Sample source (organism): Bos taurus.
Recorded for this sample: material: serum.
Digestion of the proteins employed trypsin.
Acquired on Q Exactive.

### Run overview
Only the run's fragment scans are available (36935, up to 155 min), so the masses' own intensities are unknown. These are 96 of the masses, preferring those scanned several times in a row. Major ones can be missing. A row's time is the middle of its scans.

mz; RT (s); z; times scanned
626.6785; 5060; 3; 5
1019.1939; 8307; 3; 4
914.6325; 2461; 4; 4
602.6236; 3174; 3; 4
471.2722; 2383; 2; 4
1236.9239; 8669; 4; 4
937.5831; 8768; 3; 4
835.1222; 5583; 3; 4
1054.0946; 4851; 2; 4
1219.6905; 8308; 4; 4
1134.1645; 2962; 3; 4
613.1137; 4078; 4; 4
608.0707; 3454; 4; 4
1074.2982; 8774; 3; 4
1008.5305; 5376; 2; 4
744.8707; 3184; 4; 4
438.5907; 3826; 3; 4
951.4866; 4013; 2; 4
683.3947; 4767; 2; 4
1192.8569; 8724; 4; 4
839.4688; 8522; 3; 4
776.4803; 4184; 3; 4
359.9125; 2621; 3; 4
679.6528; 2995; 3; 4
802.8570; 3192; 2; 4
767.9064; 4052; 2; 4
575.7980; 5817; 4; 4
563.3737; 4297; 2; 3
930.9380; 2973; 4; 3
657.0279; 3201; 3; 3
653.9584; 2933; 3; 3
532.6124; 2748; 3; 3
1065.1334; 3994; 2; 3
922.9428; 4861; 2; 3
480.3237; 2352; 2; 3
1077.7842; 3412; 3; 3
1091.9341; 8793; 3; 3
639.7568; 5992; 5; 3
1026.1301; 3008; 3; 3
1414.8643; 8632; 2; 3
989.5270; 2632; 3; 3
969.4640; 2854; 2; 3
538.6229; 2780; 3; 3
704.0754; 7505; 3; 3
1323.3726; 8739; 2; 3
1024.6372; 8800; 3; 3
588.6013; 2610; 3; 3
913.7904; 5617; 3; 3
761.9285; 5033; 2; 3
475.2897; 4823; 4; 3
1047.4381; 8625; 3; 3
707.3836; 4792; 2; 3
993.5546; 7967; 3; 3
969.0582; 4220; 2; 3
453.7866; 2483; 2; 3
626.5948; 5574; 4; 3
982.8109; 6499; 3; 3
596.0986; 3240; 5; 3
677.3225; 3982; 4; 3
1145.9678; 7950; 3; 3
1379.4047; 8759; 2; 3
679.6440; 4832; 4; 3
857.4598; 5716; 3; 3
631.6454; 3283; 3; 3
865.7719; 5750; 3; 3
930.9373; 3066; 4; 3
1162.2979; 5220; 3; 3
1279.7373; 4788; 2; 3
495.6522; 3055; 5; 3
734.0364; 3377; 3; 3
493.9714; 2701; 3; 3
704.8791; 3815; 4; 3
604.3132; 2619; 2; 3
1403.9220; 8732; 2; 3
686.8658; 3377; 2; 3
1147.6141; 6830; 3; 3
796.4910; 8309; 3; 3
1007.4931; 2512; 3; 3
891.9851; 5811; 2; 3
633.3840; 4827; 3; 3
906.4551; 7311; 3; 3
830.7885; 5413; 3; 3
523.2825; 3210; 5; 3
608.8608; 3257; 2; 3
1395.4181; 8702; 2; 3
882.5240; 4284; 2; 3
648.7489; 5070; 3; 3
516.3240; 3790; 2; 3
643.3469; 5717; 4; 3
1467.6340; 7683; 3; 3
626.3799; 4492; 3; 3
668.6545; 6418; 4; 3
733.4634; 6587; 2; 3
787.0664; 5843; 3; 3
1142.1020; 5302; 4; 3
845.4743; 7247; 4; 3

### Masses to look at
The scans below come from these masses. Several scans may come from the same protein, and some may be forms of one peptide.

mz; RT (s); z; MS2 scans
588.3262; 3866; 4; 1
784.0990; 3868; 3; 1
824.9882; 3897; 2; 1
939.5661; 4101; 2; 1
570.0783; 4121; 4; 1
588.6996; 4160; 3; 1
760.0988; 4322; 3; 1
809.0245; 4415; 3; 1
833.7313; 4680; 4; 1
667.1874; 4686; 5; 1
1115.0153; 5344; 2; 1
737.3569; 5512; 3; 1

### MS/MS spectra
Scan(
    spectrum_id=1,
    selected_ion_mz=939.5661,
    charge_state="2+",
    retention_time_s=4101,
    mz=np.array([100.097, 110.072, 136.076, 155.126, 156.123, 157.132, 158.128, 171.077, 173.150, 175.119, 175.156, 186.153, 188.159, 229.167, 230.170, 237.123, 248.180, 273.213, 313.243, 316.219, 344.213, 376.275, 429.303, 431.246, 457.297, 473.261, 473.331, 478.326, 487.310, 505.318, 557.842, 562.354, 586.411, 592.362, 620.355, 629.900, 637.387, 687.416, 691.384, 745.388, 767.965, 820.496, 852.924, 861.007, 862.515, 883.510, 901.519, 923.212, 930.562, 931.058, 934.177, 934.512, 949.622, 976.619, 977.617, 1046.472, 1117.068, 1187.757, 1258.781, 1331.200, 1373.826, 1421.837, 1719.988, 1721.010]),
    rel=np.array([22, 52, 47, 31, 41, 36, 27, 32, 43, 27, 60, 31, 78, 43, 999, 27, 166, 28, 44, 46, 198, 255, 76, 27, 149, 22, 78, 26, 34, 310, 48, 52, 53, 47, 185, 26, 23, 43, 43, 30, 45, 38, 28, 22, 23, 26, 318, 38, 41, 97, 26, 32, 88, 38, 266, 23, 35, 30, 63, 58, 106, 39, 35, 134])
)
Identified fragments: y1 +K[TMT6plex] (376.275); y2 +E (505.318); y4 +AD (691.384); y6 +PL (901.519); y8 +YK[TMT6plex] (1421.837); y9++ +L (767.965); b1 +[TMT6plex]-N (344.213); b2 +L (457.297); b3 +Y (620.355); b4 +K[TMT6plex] (977.617); b6 +PL (1187.757); b7 +A (1258.781); b7++ (629.900); b8 +D (1373.826); b8++ (687.416); y2-H2O (487.310); y6-H2O (883.510); a1 (316.219); a2 (429.303); a3 (592.362); a4 (949.622); precursor-H2O++ (930.562); precursor-NH3++ (931.058); immonium Y (136.076); cleaved tag (230.170)
Candidates:
  [TMT6plex]-NLYK[TMT6plex]PLADEK[TMT6plex]	near certain, 99%
Source protein: CD5 molecule like (CD5L, A6QNW7)

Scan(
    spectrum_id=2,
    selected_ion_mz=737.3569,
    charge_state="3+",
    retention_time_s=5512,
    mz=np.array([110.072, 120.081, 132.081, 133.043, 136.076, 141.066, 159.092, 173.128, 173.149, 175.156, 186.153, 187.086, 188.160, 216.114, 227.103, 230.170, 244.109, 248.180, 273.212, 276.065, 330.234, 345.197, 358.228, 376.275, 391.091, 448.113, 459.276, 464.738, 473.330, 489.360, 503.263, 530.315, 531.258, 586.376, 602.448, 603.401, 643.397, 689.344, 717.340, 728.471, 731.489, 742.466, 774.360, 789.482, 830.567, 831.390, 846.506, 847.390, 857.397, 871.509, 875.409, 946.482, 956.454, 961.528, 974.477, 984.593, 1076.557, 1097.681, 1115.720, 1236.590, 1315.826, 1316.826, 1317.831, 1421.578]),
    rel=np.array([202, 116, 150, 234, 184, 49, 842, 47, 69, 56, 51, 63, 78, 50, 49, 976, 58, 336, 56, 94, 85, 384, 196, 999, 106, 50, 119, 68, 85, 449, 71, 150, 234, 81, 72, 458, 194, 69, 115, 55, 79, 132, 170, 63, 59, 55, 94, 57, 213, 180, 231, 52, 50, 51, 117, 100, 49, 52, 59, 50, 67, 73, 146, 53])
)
Identified fragments: y1 +K[TMT6plex] (376.275); y2 +L (489.360); y3 +N (603.401); y4 +W (789.482); y5 +G (846.506); y6 +D (961.528); y7 +D (1076.557); y8 +C[Carbamidomethyl] (1236.590); b1 +[TMT6plex]-N[Deamidated] (345.197); b3 +GE (531.258); b4 +W (717.340); b5 +G (774.360); b6 +T (875.409); b7 +V (974.477); b11 (1421.578); y3-NH3 (586.376); b6-H2O (857.397); a3 (503.263); a4 (689.344); a7 (946.482); int(WG-CO) (216.114); int(WG) (244.109); int(C[Carbamidomethyl]D) (276.065); int(C[Carbamidomethyl]DD) (391.091); int(C[Carbamidomethyl]DDG) (448.113); immonium C(cam) (133.043); immonium W (159.092); cleaved tag (230.170)
Candidates:
  [TMT6plex]-N[Deamidated]GEWGTVC[Carbamidomethyl]DDGWNLK[TMT6plex]	near certain, 99%
Source protein: CD5 molecule like (CD5L, A6QNW7)

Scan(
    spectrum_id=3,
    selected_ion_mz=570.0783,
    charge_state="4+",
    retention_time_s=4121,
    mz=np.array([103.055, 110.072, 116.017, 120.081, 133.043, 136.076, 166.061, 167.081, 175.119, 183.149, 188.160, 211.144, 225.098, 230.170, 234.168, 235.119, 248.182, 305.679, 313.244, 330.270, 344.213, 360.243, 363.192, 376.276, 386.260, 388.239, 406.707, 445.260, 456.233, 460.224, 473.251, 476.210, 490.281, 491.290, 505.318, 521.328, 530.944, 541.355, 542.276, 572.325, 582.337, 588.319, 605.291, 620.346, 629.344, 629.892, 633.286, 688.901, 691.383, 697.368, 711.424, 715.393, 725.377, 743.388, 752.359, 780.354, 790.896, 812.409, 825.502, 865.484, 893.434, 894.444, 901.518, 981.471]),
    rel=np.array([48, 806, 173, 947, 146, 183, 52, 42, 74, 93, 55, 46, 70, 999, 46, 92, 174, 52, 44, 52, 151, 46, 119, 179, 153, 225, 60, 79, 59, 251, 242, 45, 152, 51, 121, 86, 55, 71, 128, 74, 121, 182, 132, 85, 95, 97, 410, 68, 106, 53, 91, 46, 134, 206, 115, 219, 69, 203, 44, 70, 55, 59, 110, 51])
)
Against scan 1, this peptide measures about 399.17 Da heavier. Shared peaks include scan 1's y1, y2, y4 and y6. Shifted by that mass: that scan's b1 to 743.388 (b6 here).
Identified fragments: y1 +K[TMT6plex] (376.276); y2 +E (505.318); y3 +D (620.346); y4 +A (691.383); y6 +PL (901.518); y7++ +K[TMT6plex] (629.892); y8++ +Y (711.424); b2 +[TMT6plex]-GT (388.239); b4 +PS (572.325); b5 +G (629.344); b6 +N (743.388); b9++ +LYK[TMT6plex] (688.901); b6-H2O (725.377); a2 (360.243); a6 (715.393); immonium Y (136.076); cleaved tag (230.170)
Candidates:
  [TMT6plex]-GTPSGNLYK[TMT6plex]PLADEK[TMT6plex]	very likely, 90%
Source protein: CD5 molecule like (CD5L, A6QNW7)

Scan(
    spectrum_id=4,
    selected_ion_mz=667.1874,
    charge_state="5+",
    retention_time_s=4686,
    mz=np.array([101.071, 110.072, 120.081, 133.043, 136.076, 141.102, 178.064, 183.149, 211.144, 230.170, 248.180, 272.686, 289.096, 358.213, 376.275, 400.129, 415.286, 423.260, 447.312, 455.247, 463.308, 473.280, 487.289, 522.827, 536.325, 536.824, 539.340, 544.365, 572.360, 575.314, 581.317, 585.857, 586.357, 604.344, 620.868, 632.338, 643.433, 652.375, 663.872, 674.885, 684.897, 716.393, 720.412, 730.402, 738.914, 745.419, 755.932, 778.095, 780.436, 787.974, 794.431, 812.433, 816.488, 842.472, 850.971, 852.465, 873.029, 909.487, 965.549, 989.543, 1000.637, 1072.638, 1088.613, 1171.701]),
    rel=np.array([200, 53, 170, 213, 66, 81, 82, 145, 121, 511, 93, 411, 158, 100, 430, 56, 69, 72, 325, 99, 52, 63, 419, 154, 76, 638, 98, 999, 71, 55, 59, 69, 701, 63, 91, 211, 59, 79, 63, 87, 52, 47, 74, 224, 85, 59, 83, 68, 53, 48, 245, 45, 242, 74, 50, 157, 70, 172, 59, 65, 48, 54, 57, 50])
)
Identified fragments: y1 +K[TMT6plex] (376.275); y2 +A (447.312); y3 +P (544.365); y3++ (272.686); y4 +V (643.433); y7 +PIF (1000.637); y10++ +C[Carbamidomethyl]GK[TMT6plex] (787.974); y11++ +G (816.488); y12++ +L (873.029); b3++ +[TMT6plex]-K[TMT6plex]EE (423.260); b4++ +Q (487.289); b5 +V (1072.638); b5++ (536.824); b6 +V (1171.701); b6++ (586.357); b8++ +C[Carbamidomethyl]Q (730.402); b9++ +Q (794.431); b10++ +L (850.971); b14+++ (778.095); int(PI-CO) (183.149); int(PI) (211.144); int(C[Carbamidomethyl]Q) (289.096); int(PIF) (358.213); int(GK[TMT6plex]) (415.286); int(C[Carbamidomethyl]GK[TMT6plex]) (575.314); int(GC[Carbamidomethyl]GK[TMT6plex]) (632.338); immonium Q (101.071); immonium F (120.081); immonium C(cam) (133.043); cleaved tag (230.170)
Candidates:
  [TMT6plex]-K[TMT6plex]EEQVVC[Carbamidomethyl]QQLGC[Carbamidomethyl]GK[TMT6plex]PIFVPAK[TMT6plex]	near certain, 99%
Source protein: CD5 molecule like (CD5L, A6QNW7)

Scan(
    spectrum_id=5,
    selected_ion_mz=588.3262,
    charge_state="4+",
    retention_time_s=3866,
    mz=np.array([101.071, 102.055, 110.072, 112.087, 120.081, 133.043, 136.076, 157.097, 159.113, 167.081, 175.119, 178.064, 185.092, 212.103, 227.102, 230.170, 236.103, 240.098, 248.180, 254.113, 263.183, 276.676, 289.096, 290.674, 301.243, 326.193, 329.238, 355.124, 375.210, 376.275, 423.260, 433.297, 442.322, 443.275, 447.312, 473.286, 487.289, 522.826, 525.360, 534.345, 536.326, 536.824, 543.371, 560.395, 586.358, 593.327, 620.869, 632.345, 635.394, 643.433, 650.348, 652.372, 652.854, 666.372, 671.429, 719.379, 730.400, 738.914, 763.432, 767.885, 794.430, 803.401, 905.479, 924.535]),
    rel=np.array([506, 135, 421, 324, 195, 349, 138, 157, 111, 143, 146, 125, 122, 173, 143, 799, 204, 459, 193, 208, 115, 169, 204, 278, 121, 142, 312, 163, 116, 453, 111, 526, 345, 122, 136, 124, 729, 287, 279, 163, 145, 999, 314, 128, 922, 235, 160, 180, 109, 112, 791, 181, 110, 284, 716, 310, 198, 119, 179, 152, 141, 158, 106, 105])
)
Compared with scan 4, the neutral mass is about 981.62 Da lighter. Recurring here: that scan's b3++, b4++, b5++, b6++, b8++, b9++ and y1.
Identified fragments: y1 +K[TMT6plex] (376.275); y2 +G (433.297); y3 +C[Carbamidomethyl] (593.327); y4 +G (650.348); y5 +L (763.432); b3++ +[TMT6plex]-K[TMT6plex]EE (423.260); b4++ +Q (487.289); b5++ +V (536.824); b6++ +V (586.358); b7++ +C[Carbamidomethyl] (666.372); b8++ +Q (730.400); b9++ +Q (794.430); immonium Q (101.071); immonium E (102.055); immonium C(cam) (133.043); cleaved tag (230.170)
Candidates:
  [TMT6plex]-K[TMT6plex]EEQVVC[Carbamidomethyl]QQLGC[Carbamidomethyl]GK[TMT6plex]	near certain, 99%
Source protein: CD5 molecule like (CD5L, A6QNW7)

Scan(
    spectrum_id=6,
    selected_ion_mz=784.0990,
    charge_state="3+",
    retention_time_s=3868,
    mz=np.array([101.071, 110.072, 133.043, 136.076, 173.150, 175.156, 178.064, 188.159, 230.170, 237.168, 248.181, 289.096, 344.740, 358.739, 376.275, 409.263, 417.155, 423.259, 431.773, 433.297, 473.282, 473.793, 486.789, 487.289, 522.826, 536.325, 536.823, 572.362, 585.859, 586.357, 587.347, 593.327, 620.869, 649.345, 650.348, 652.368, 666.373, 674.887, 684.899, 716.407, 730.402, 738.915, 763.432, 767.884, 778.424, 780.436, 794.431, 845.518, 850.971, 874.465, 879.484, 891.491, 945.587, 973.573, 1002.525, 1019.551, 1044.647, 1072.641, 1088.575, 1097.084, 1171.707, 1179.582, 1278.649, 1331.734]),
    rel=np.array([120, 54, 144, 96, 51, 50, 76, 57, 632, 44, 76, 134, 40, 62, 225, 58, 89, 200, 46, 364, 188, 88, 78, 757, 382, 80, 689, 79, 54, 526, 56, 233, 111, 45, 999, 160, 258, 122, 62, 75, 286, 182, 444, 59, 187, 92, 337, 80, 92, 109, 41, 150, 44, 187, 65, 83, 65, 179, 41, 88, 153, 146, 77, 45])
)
The same neutral mass as scan 5, at another charge and at about the same time. Recurring here: scan 5's b7++, b8++, b9++, y1, y2, y3, y4 and y5.
Identified fragments: y1 +K[TMT6plex] (376.275); y2 +G (433.297); y3 +C[Carbamidomethyl] (593.327); y4 +G (650.348); y5 +L (763.432); y6 +Q (891.491); y7 +Q (1019.551); y8 +C[Carbamidomethyl] (1179.582); y9 +V (1278.649); b2++ +[TMT6plex]-K[TMT6plex]E (358.739); b3 +E (845.518); b3++ (423.259); b4 +Q (973.573); b4++ (487.289); b5 +V (1072.641); b5++ (536.823); b6 +V (1171.707); b6++ (586.357); b7 +C[Carbamidomethyl] (1331.734); b7++ (666.373); b8++ +Q (730.402); b9++ +Q (794.431); b10++ +L (850.971); b11++ +G (879.484); y6-NH3 (874.465); y7-NH3 (1002.525); a5 (1044.647); precursor-NH3+++ (778.424); int(C[Carbamidomethyl]Q) (289.096); int(C[Carbamidomethyl]QQ) (417.155); immonium Q (101.071); immonium C(cam) (133.043); cleaved tag (230.170)
Candidates:
  [TMT6plex]-K[TMT6plex]EEQVVC[Carbamidomethyl]QQLGC[Carbamidomethyl]GK[TMT6plex]	near certain, 99%
Source protein: CD5 molecule like (CD5L, A6QNW7)

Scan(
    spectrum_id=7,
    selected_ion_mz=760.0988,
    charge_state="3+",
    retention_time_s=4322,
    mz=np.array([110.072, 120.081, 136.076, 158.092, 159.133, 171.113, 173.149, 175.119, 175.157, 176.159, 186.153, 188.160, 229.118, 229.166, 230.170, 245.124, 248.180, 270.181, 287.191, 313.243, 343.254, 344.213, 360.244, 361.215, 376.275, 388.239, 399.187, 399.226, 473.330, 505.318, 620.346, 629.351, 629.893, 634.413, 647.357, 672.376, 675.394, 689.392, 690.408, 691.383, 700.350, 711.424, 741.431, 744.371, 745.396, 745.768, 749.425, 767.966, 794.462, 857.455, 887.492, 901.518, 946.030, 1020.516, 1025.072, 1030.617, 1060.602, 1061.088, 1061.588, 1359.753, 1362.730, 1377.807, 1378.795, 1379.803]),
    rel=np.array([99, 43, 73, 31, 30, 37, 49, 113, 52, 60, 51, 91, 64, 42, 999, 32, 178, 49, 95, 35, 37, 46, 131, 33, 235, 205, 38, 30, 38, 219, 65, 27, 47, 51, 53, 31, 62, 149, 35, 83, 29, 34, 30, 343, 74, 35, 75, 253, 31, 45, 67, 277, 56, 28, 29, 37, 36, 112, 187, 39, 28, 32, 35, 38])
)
Against scan 3, this peptide measures about 0.99 Da heavier. Recurring here: that scan's b5, y1, y2, y3, y4, y6, y7++ and y8++. Shifted by that mass, divided by the ion's charge: that scan's b6 to 744.371, b9++ to 689.392.
Identified fragments: y1 +K[TMT6plex] (376.275); y2 +E (505.318); y3 +D (620.346); y4 +A (691.383); y6 +PL (901.518); y7++ +K[TMT6plex] (629.893); y8++ +Y (711.424); y9++ +L (767.966); y13++ (946.030); b1 +[TMT6plex]-G (287.191); b2 +T (388.239); b5 +PSG (629.351); b6 +N[Deamidated] (744.371); b7 +L (857.455); b8 +Y (1020.516); b9++ +K[TMT6plex] (689.392); b11++ +PL (794.462); b13++ +AD (887.492); a2 (360.244); int(N[Deamidated]L) (229.118); int(LYK[TMT6plex]) (634.413); immonium Y (136.076); cleaved tag (230.170)
Candidates:
  [TMT6plex]-GTPSGN[Deamidated]LYK[TMT6plex]PLADEK[TMT6plex]	near certain, 99%
Source protein: CD5 molecule like (CD5L, A6QNW7)

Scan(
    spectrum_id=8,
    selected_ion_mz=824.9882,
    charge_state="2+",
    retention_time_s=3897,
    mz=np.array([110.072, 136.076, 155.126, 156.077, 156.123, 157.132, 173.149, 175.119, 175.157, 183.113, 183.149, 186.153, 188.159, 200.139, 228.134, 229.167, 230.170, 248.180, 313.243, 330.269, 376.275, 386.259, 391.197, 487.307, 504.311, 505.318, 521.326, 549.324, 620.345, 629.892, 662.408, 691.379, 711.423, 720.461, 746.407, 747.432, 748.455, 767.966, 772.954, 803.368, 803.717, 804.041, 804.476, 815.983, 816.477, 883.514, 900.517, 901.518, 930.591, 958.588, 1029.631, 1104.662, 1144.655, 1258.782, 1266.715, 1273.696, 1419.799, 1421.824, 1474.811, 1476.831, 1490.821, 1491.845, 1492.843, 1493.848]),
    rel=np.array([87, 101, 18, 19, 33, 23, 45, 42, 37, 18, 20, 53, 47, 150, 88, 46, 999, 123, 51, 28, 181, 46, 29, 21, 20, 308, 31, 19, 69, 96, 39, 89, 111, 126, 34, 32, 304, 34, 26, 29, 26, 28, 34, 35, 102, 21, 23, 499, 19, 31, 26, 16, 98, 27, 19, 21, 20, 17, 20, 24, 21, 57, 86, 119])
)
Relative to scan 1, this peptide measures about 229.16 Da lighter. Recurring here: that scan's y1, y2, y4, y6 and y9++. Moved by the same mass: scan 1's b2 to 228.134, b3 to 391.197, b4 to 748.455, b6 to 958.588, b7 to 1029.631.
Identified fragments: y1 +K[TMT6plex] (376.275); y2 +E (505.318); y3 +D (620.345); y4 +A (691.379); y6 +PL (901.518); y7 +K[TMT6plex] (1258.782); y7++ (629.892); y8++ +Y (711.423); y9++ +L (767.966); b2 +NL (228.134); b3 +Y (391.197); b4 +K[TMT6plex] (748.455); b6 +PL (958.588); b7 +A (1029.631); b8 +D (1144.655); b9 +E (1273.696); y2-H2O (487.307); y6-H2O (883.514); a2 (200.139); a4 (720.461); a6 (930.591); precursor-H2O++ (815.983); precursor-NH3++ (816.477); int(YK[TMT6plex]) (521.326); immonium Y (136.076); cleaved tag (230.170)
Candidates:
  NLYK[TMT6plex]PLADEK[TMT6plex]	near certain, 99%
Source protein: CD5 molecule like (CD5L, A6QNW7)

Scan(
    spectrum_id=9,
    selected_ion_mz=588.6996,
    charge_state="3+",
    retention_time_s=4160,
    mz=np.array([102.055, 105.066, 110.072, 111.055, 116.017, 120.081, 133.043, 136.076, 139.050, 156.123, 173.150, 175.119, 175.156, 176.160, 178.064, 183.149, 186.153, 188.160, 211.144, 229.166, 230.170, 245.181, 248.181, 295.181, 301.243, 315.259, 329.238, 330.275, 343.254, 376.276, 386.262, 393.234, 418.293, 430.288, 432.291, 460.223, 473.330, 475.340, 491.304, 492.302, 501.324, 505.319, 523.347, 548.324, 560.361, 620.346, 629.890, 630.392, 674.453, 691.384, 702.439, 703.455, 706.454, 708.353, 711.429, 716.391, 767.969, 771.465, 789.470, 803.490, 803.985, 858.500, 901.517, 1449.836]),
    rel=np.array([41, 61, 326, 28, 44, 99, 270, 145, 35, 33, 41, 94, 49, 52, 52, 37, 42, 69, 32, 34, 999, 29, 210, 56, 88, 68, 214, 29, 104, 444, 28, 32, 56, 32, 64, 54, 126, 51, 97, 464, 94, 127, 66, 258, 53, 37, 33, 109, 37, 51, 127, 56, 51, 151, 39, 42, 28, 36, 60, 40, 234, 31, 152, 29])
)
Relative to scan 1, this peptide measures about 114.04 Da lighter. Recurring here: scan 1's y1, y2, y4 and y6. Shifted by that mass, divided by the ion's charge: scan 1's b2 to 343.254 (b1 here), b8++ to 630.392 (b7++ here).
Identified fragments: y1 +K[TMT6plex] (376.276); y2 +E (505.319); y3 +D (620.346); y4 +A (691.384); y6 +PL (901.517); y7++ +K[TMT6plex] (629.890); y8++ +Y (711.429); b1 +[TMT6plex]-L (343.254); b3++ +YK[TMT6plex] (432.291); b7++ (630.392); a1 (315.259); immonium E (102.055); immonium Y (136.076); cleaved tag (230.170)
Candidates:
  [TMT6plex]-LYK[TMT6plex]PLADEK[TMT6plex]	near certain, 99%
Source protein: CD5 molecule like (CD5L, A6QNW7)

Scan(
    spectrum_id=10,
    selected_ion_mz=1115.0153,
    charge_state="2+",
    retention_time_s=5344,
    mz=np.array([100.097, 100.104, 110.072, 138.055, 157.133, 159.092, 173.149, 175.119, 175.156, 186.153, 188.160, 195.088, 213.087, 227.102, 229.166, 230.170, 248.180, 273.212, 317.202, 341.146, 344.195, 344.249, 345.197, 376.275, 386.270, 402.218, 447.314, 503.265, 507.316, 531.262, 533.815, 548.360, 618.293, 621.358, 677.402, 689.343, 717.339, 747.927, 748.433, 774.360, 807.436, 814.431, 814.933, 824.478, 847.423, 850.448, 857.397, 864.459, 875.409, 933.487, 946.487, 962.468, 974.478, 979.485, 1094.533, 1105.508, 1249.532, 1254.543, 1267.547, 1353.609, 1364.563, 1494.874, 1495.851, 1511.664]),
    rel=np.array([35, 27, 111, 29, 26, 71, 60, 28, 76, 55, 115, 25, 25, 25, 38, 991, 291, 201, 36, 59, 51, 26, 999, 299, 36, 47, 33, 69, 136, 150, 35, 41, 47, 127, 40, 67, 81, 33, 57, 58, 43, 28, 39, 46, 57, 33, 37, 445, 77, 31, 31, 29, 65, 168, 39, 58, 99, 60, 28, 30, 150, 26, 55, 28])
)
Identified fragments: y1 +K[TMT6plex] (376.275); y2 +M (507.316); y3 +N (621.358); y4 +W (807.436); y5 +G (864.459); y6 +D (979.485); y8 +C[Carbamidomethyl]D (1254.543); y9 +V (1353.609); b1 +[TMT6plex]-N[Deamidated] (345.197); b2 +G (402.218); b3 +E (531.262); b4 +W (717.339); b5 +G (774.360); b6 +T (875.409); b7 +V (974.478); b9 +C[Carbamidomethyl]D (1249.532); b10 +D (1364.563); y6-NH3 (962.468); b6-H2O (857.397); a1 (317.202); a3 (503.265); a4 (689.343); a7 (946.487); precursor-H2O++ (1105.508); immonium W (159.092); cleaved tag (230.170)
Candidates:
  [TMT6plex]-N[Deamidated]GEWGTVC[Carbamidomethyl]DDGWNMK[TMT6plex] with an M+1 precursor	very likely, 90%
Source protein: a variant or close relative of CD5 molecule like (CD5L, A6QNW7)

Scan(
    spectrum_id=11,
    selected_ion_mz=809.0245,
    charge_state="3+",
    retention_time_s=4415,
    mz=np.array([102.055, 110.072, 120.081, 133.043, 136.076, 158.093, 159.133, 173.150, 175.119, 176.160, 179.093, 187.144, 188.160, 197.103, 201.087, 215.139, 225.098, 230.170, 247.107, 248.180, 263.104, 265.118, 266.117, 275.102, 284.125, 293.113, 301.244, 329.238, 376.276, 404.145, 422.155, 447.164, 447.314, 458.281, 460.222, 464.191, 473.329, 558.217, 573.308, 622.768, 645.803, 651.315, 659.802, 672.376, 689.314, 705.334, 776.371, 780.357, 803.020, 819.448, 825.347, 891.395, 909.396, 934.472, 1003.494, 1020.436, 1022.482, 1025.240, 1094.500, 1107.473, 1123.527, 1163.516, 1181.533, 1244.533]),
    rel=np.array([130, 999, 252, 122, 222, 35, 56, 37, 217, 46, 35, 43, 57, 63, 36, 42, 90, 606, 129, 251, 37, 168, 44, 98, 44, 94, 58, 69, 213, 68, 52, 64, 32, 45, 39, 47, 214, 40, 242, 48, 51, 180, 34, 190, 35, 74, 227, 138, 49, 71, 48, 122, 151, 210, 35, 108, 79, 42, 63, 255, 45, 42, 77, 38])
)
Identified fragments: y1 +R (175.119); y3 +C[Carbamidomethyl]E (464.191); y6 +GAI (705.334); y7 +A (776.371); y8 +D (891.395); y9 +E (1020.436); y10 +S (1107.473); y11 +H (1244.533); y11++ (622.768); b1 +[TMT6plex]-V (329.238); b2 +E (458.281); b3 +D (573.308); b4 +V (672.376); b5 +F (819.448); b6 +D (934.472); b7 +C[Carbamidomethyl] (1094.500); b8 +S (1181.533); b9++ +H (659.802); b12++ +SED (825.347); y1-NH3 (158.093); y3-NH3 (447.164); b8-H2O (1163.516); a1 (301.244); precursor-H2O+++ (803.020); int(SH-CO) (197.103); int(SH) (225.098); int(FD) (263.104); immonium E (102.055); immonium H (110.072); immonium F (120.081); immonium C(cam) (133.043); cleaved tag (230.170)
Candidates:
  [TMT6plex]-VEDVFDC[Carbamidomethyl]SHSEDAGAIC[Carbamidomethyl]ER	near certain, 99%
Source protein: CD5 molecule like (CD5L, A6QNW7)

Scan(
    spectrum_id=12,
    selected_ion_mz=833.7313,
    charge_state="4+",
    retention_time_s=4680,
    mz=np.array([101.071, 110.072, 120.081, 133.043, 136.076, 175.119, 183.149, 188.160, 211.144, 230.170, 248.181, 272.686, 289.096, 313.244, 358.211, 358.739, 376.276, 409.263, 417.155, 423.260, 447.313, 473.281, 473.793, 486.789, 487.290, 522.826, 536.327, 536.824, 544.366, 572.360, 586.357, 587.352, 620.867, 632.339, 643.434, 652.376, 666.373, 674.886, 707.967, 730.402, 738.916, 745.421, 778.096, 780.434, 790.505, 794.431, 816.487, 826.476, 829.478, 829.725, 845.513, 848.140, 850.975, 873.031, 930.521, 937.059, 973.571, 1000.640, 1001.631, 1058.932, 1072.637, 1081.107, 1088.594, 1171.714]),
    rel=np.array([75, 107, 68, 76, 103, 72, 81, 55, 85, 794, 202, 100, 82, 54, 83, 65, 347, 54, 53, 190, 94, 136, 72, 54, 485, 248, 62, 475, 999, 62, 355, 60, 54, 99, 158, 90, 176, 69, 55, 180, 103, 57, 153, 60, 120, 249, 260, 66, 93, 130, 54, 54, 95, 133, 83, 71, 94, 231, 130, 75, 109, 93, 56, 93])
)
Same neutral mass as scan 4, in a different charge state and at about the same time. Shared peaks include scan 4's y1, y2, y3, y3++, y4, y7, y11++ and y12++.
Identified fragments: y1 +K[TMT6plex] (376.276); y2 +A (447.313); y3 +P (544.366); y3++ (272.686); y4 +V (643.434); y5 +F (790.505); y7 +PI (1000.640); y9++ +GK[TMT6plex] (707.967); y11++ +GC[Carbamidomethyl] (816.487); y12++ +L (873.031); y13++ +Q (937.059); y15++ +C[Carbamidomethyl]Q (1081.107); b2++ +[TMT6plex]-K[TMT6plex]E (358.739); b3 +E (845.513); b3++ (423.260); b4 +Q (973.571); b4++ (487.290); b5 +V (1072.637); b5++ (536.824); b6 +V (1171.714); b6++ (586.357); b7++ +C[Carbamidomethyl] (666.373); b8++ +Q (730.402); b9++ +Q (794.431); b10++ +L (850.975); b14+++ (778.096); b16+++ +PI (848.140); precursor-NH3++++ (829.478); int(PI-CO) (183.149); int(PI) (211.144); int(C[Carbamidomethyl]Q) (289.096); int(PIF) (358.211); int(C[Carbamidomethyl]QQ) (417.155); int(GC[Carbamidomethyl]GK[TMT6plex]) (632.339); immonium Q (101.071); immonium F (120.081); immonium C(cam) (133.043); cleaved tag (230.170); precursor-NH3++++ isotope (829.725)
Candidates:
  [TMT6plex]-K[TMT6plex]EEQVVC[Carbamidomethyl]QQLGC[Carbamidomethyl]GK[TMT6plex]PIFVPAK[TMT6plex]	near certain, 99%
Source protein: CD5 molecule like (CD5L, A6QNW7)

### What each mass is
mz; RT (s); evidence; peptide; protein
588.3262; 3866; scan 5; [TMT6plex]-K[TMT6plex]EEQVVC[Carbamidomethyl]QQLGC[Carbamidomethyl]GK[TMT6plex]; CD5L
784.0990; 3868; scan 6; [TMT6plex]-K[TMT6plex]EEQVVC[Carbamidomethyl]QQLGC[Carbamidomethyl]GK[TMT6plex]; CD5L
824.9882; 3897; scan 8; NLYK[TMT6plex]PLADEK[TMT6plex]; CD5L
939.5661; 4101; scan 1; [TMT6plex]-NLYK[TMT6plex]PLADEK[TMT6plex]; CD5L
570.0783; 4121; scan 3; [TMT6plex]-GTPSGNLYK[TMT6plex]PLADEK[TMT6plex]; CD5L
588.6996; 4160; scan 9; [TMT6plex]-LYK[TMT6plex]PLADEK[TMT6plex]; CD5L
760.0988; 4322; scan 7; [TMT6plex]-GTPSGN[Deamidated]LYK[TMT6plex]PLADEK[TMT6plex]; CD5L
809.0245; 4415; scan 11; [TMT6plex]-VEDVFDC[Carbamidomethyl]SHSEDAGAIC[Carbamidomethyl]ER; CD5L
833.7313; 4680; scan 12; [TMT6plex]-K[TMT6plex]EEQVVC[Carbamidomethyl]QQLGC[Carbamidomethyl]GK[TMT6plex]PIFVPAK[TMT6plex]; CD5L
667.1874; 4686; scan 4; [TMT6plex]-K[TMT6plex]EEQVVC[Carbamidomethyl]QQLGC[Carbamidomethyl]GK[TMT6plex]PIFVPAK[TMT6plex]; CD5L
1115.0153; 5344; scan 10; [TMT6plex]-N[Deamidated]GEWGTVC[Carbamidomethyl]DDGWNMK[TMT6plex] with an M+1 precursor; a variant or close relative of CD5L
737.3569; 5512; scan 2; [TMT6plex]-N[Deamidated]GEWGTVC[Carbamidomethyl]DDGWNLK[TMT6plex]; CD5L

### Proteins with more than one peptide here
- Scans 1, 2, 3, 4, 5, 6, 7, 8, 9, 10, 11 and 12: 8 peptides of CD5 molecule like (CD5L, A6QNW7) or of its close relatives.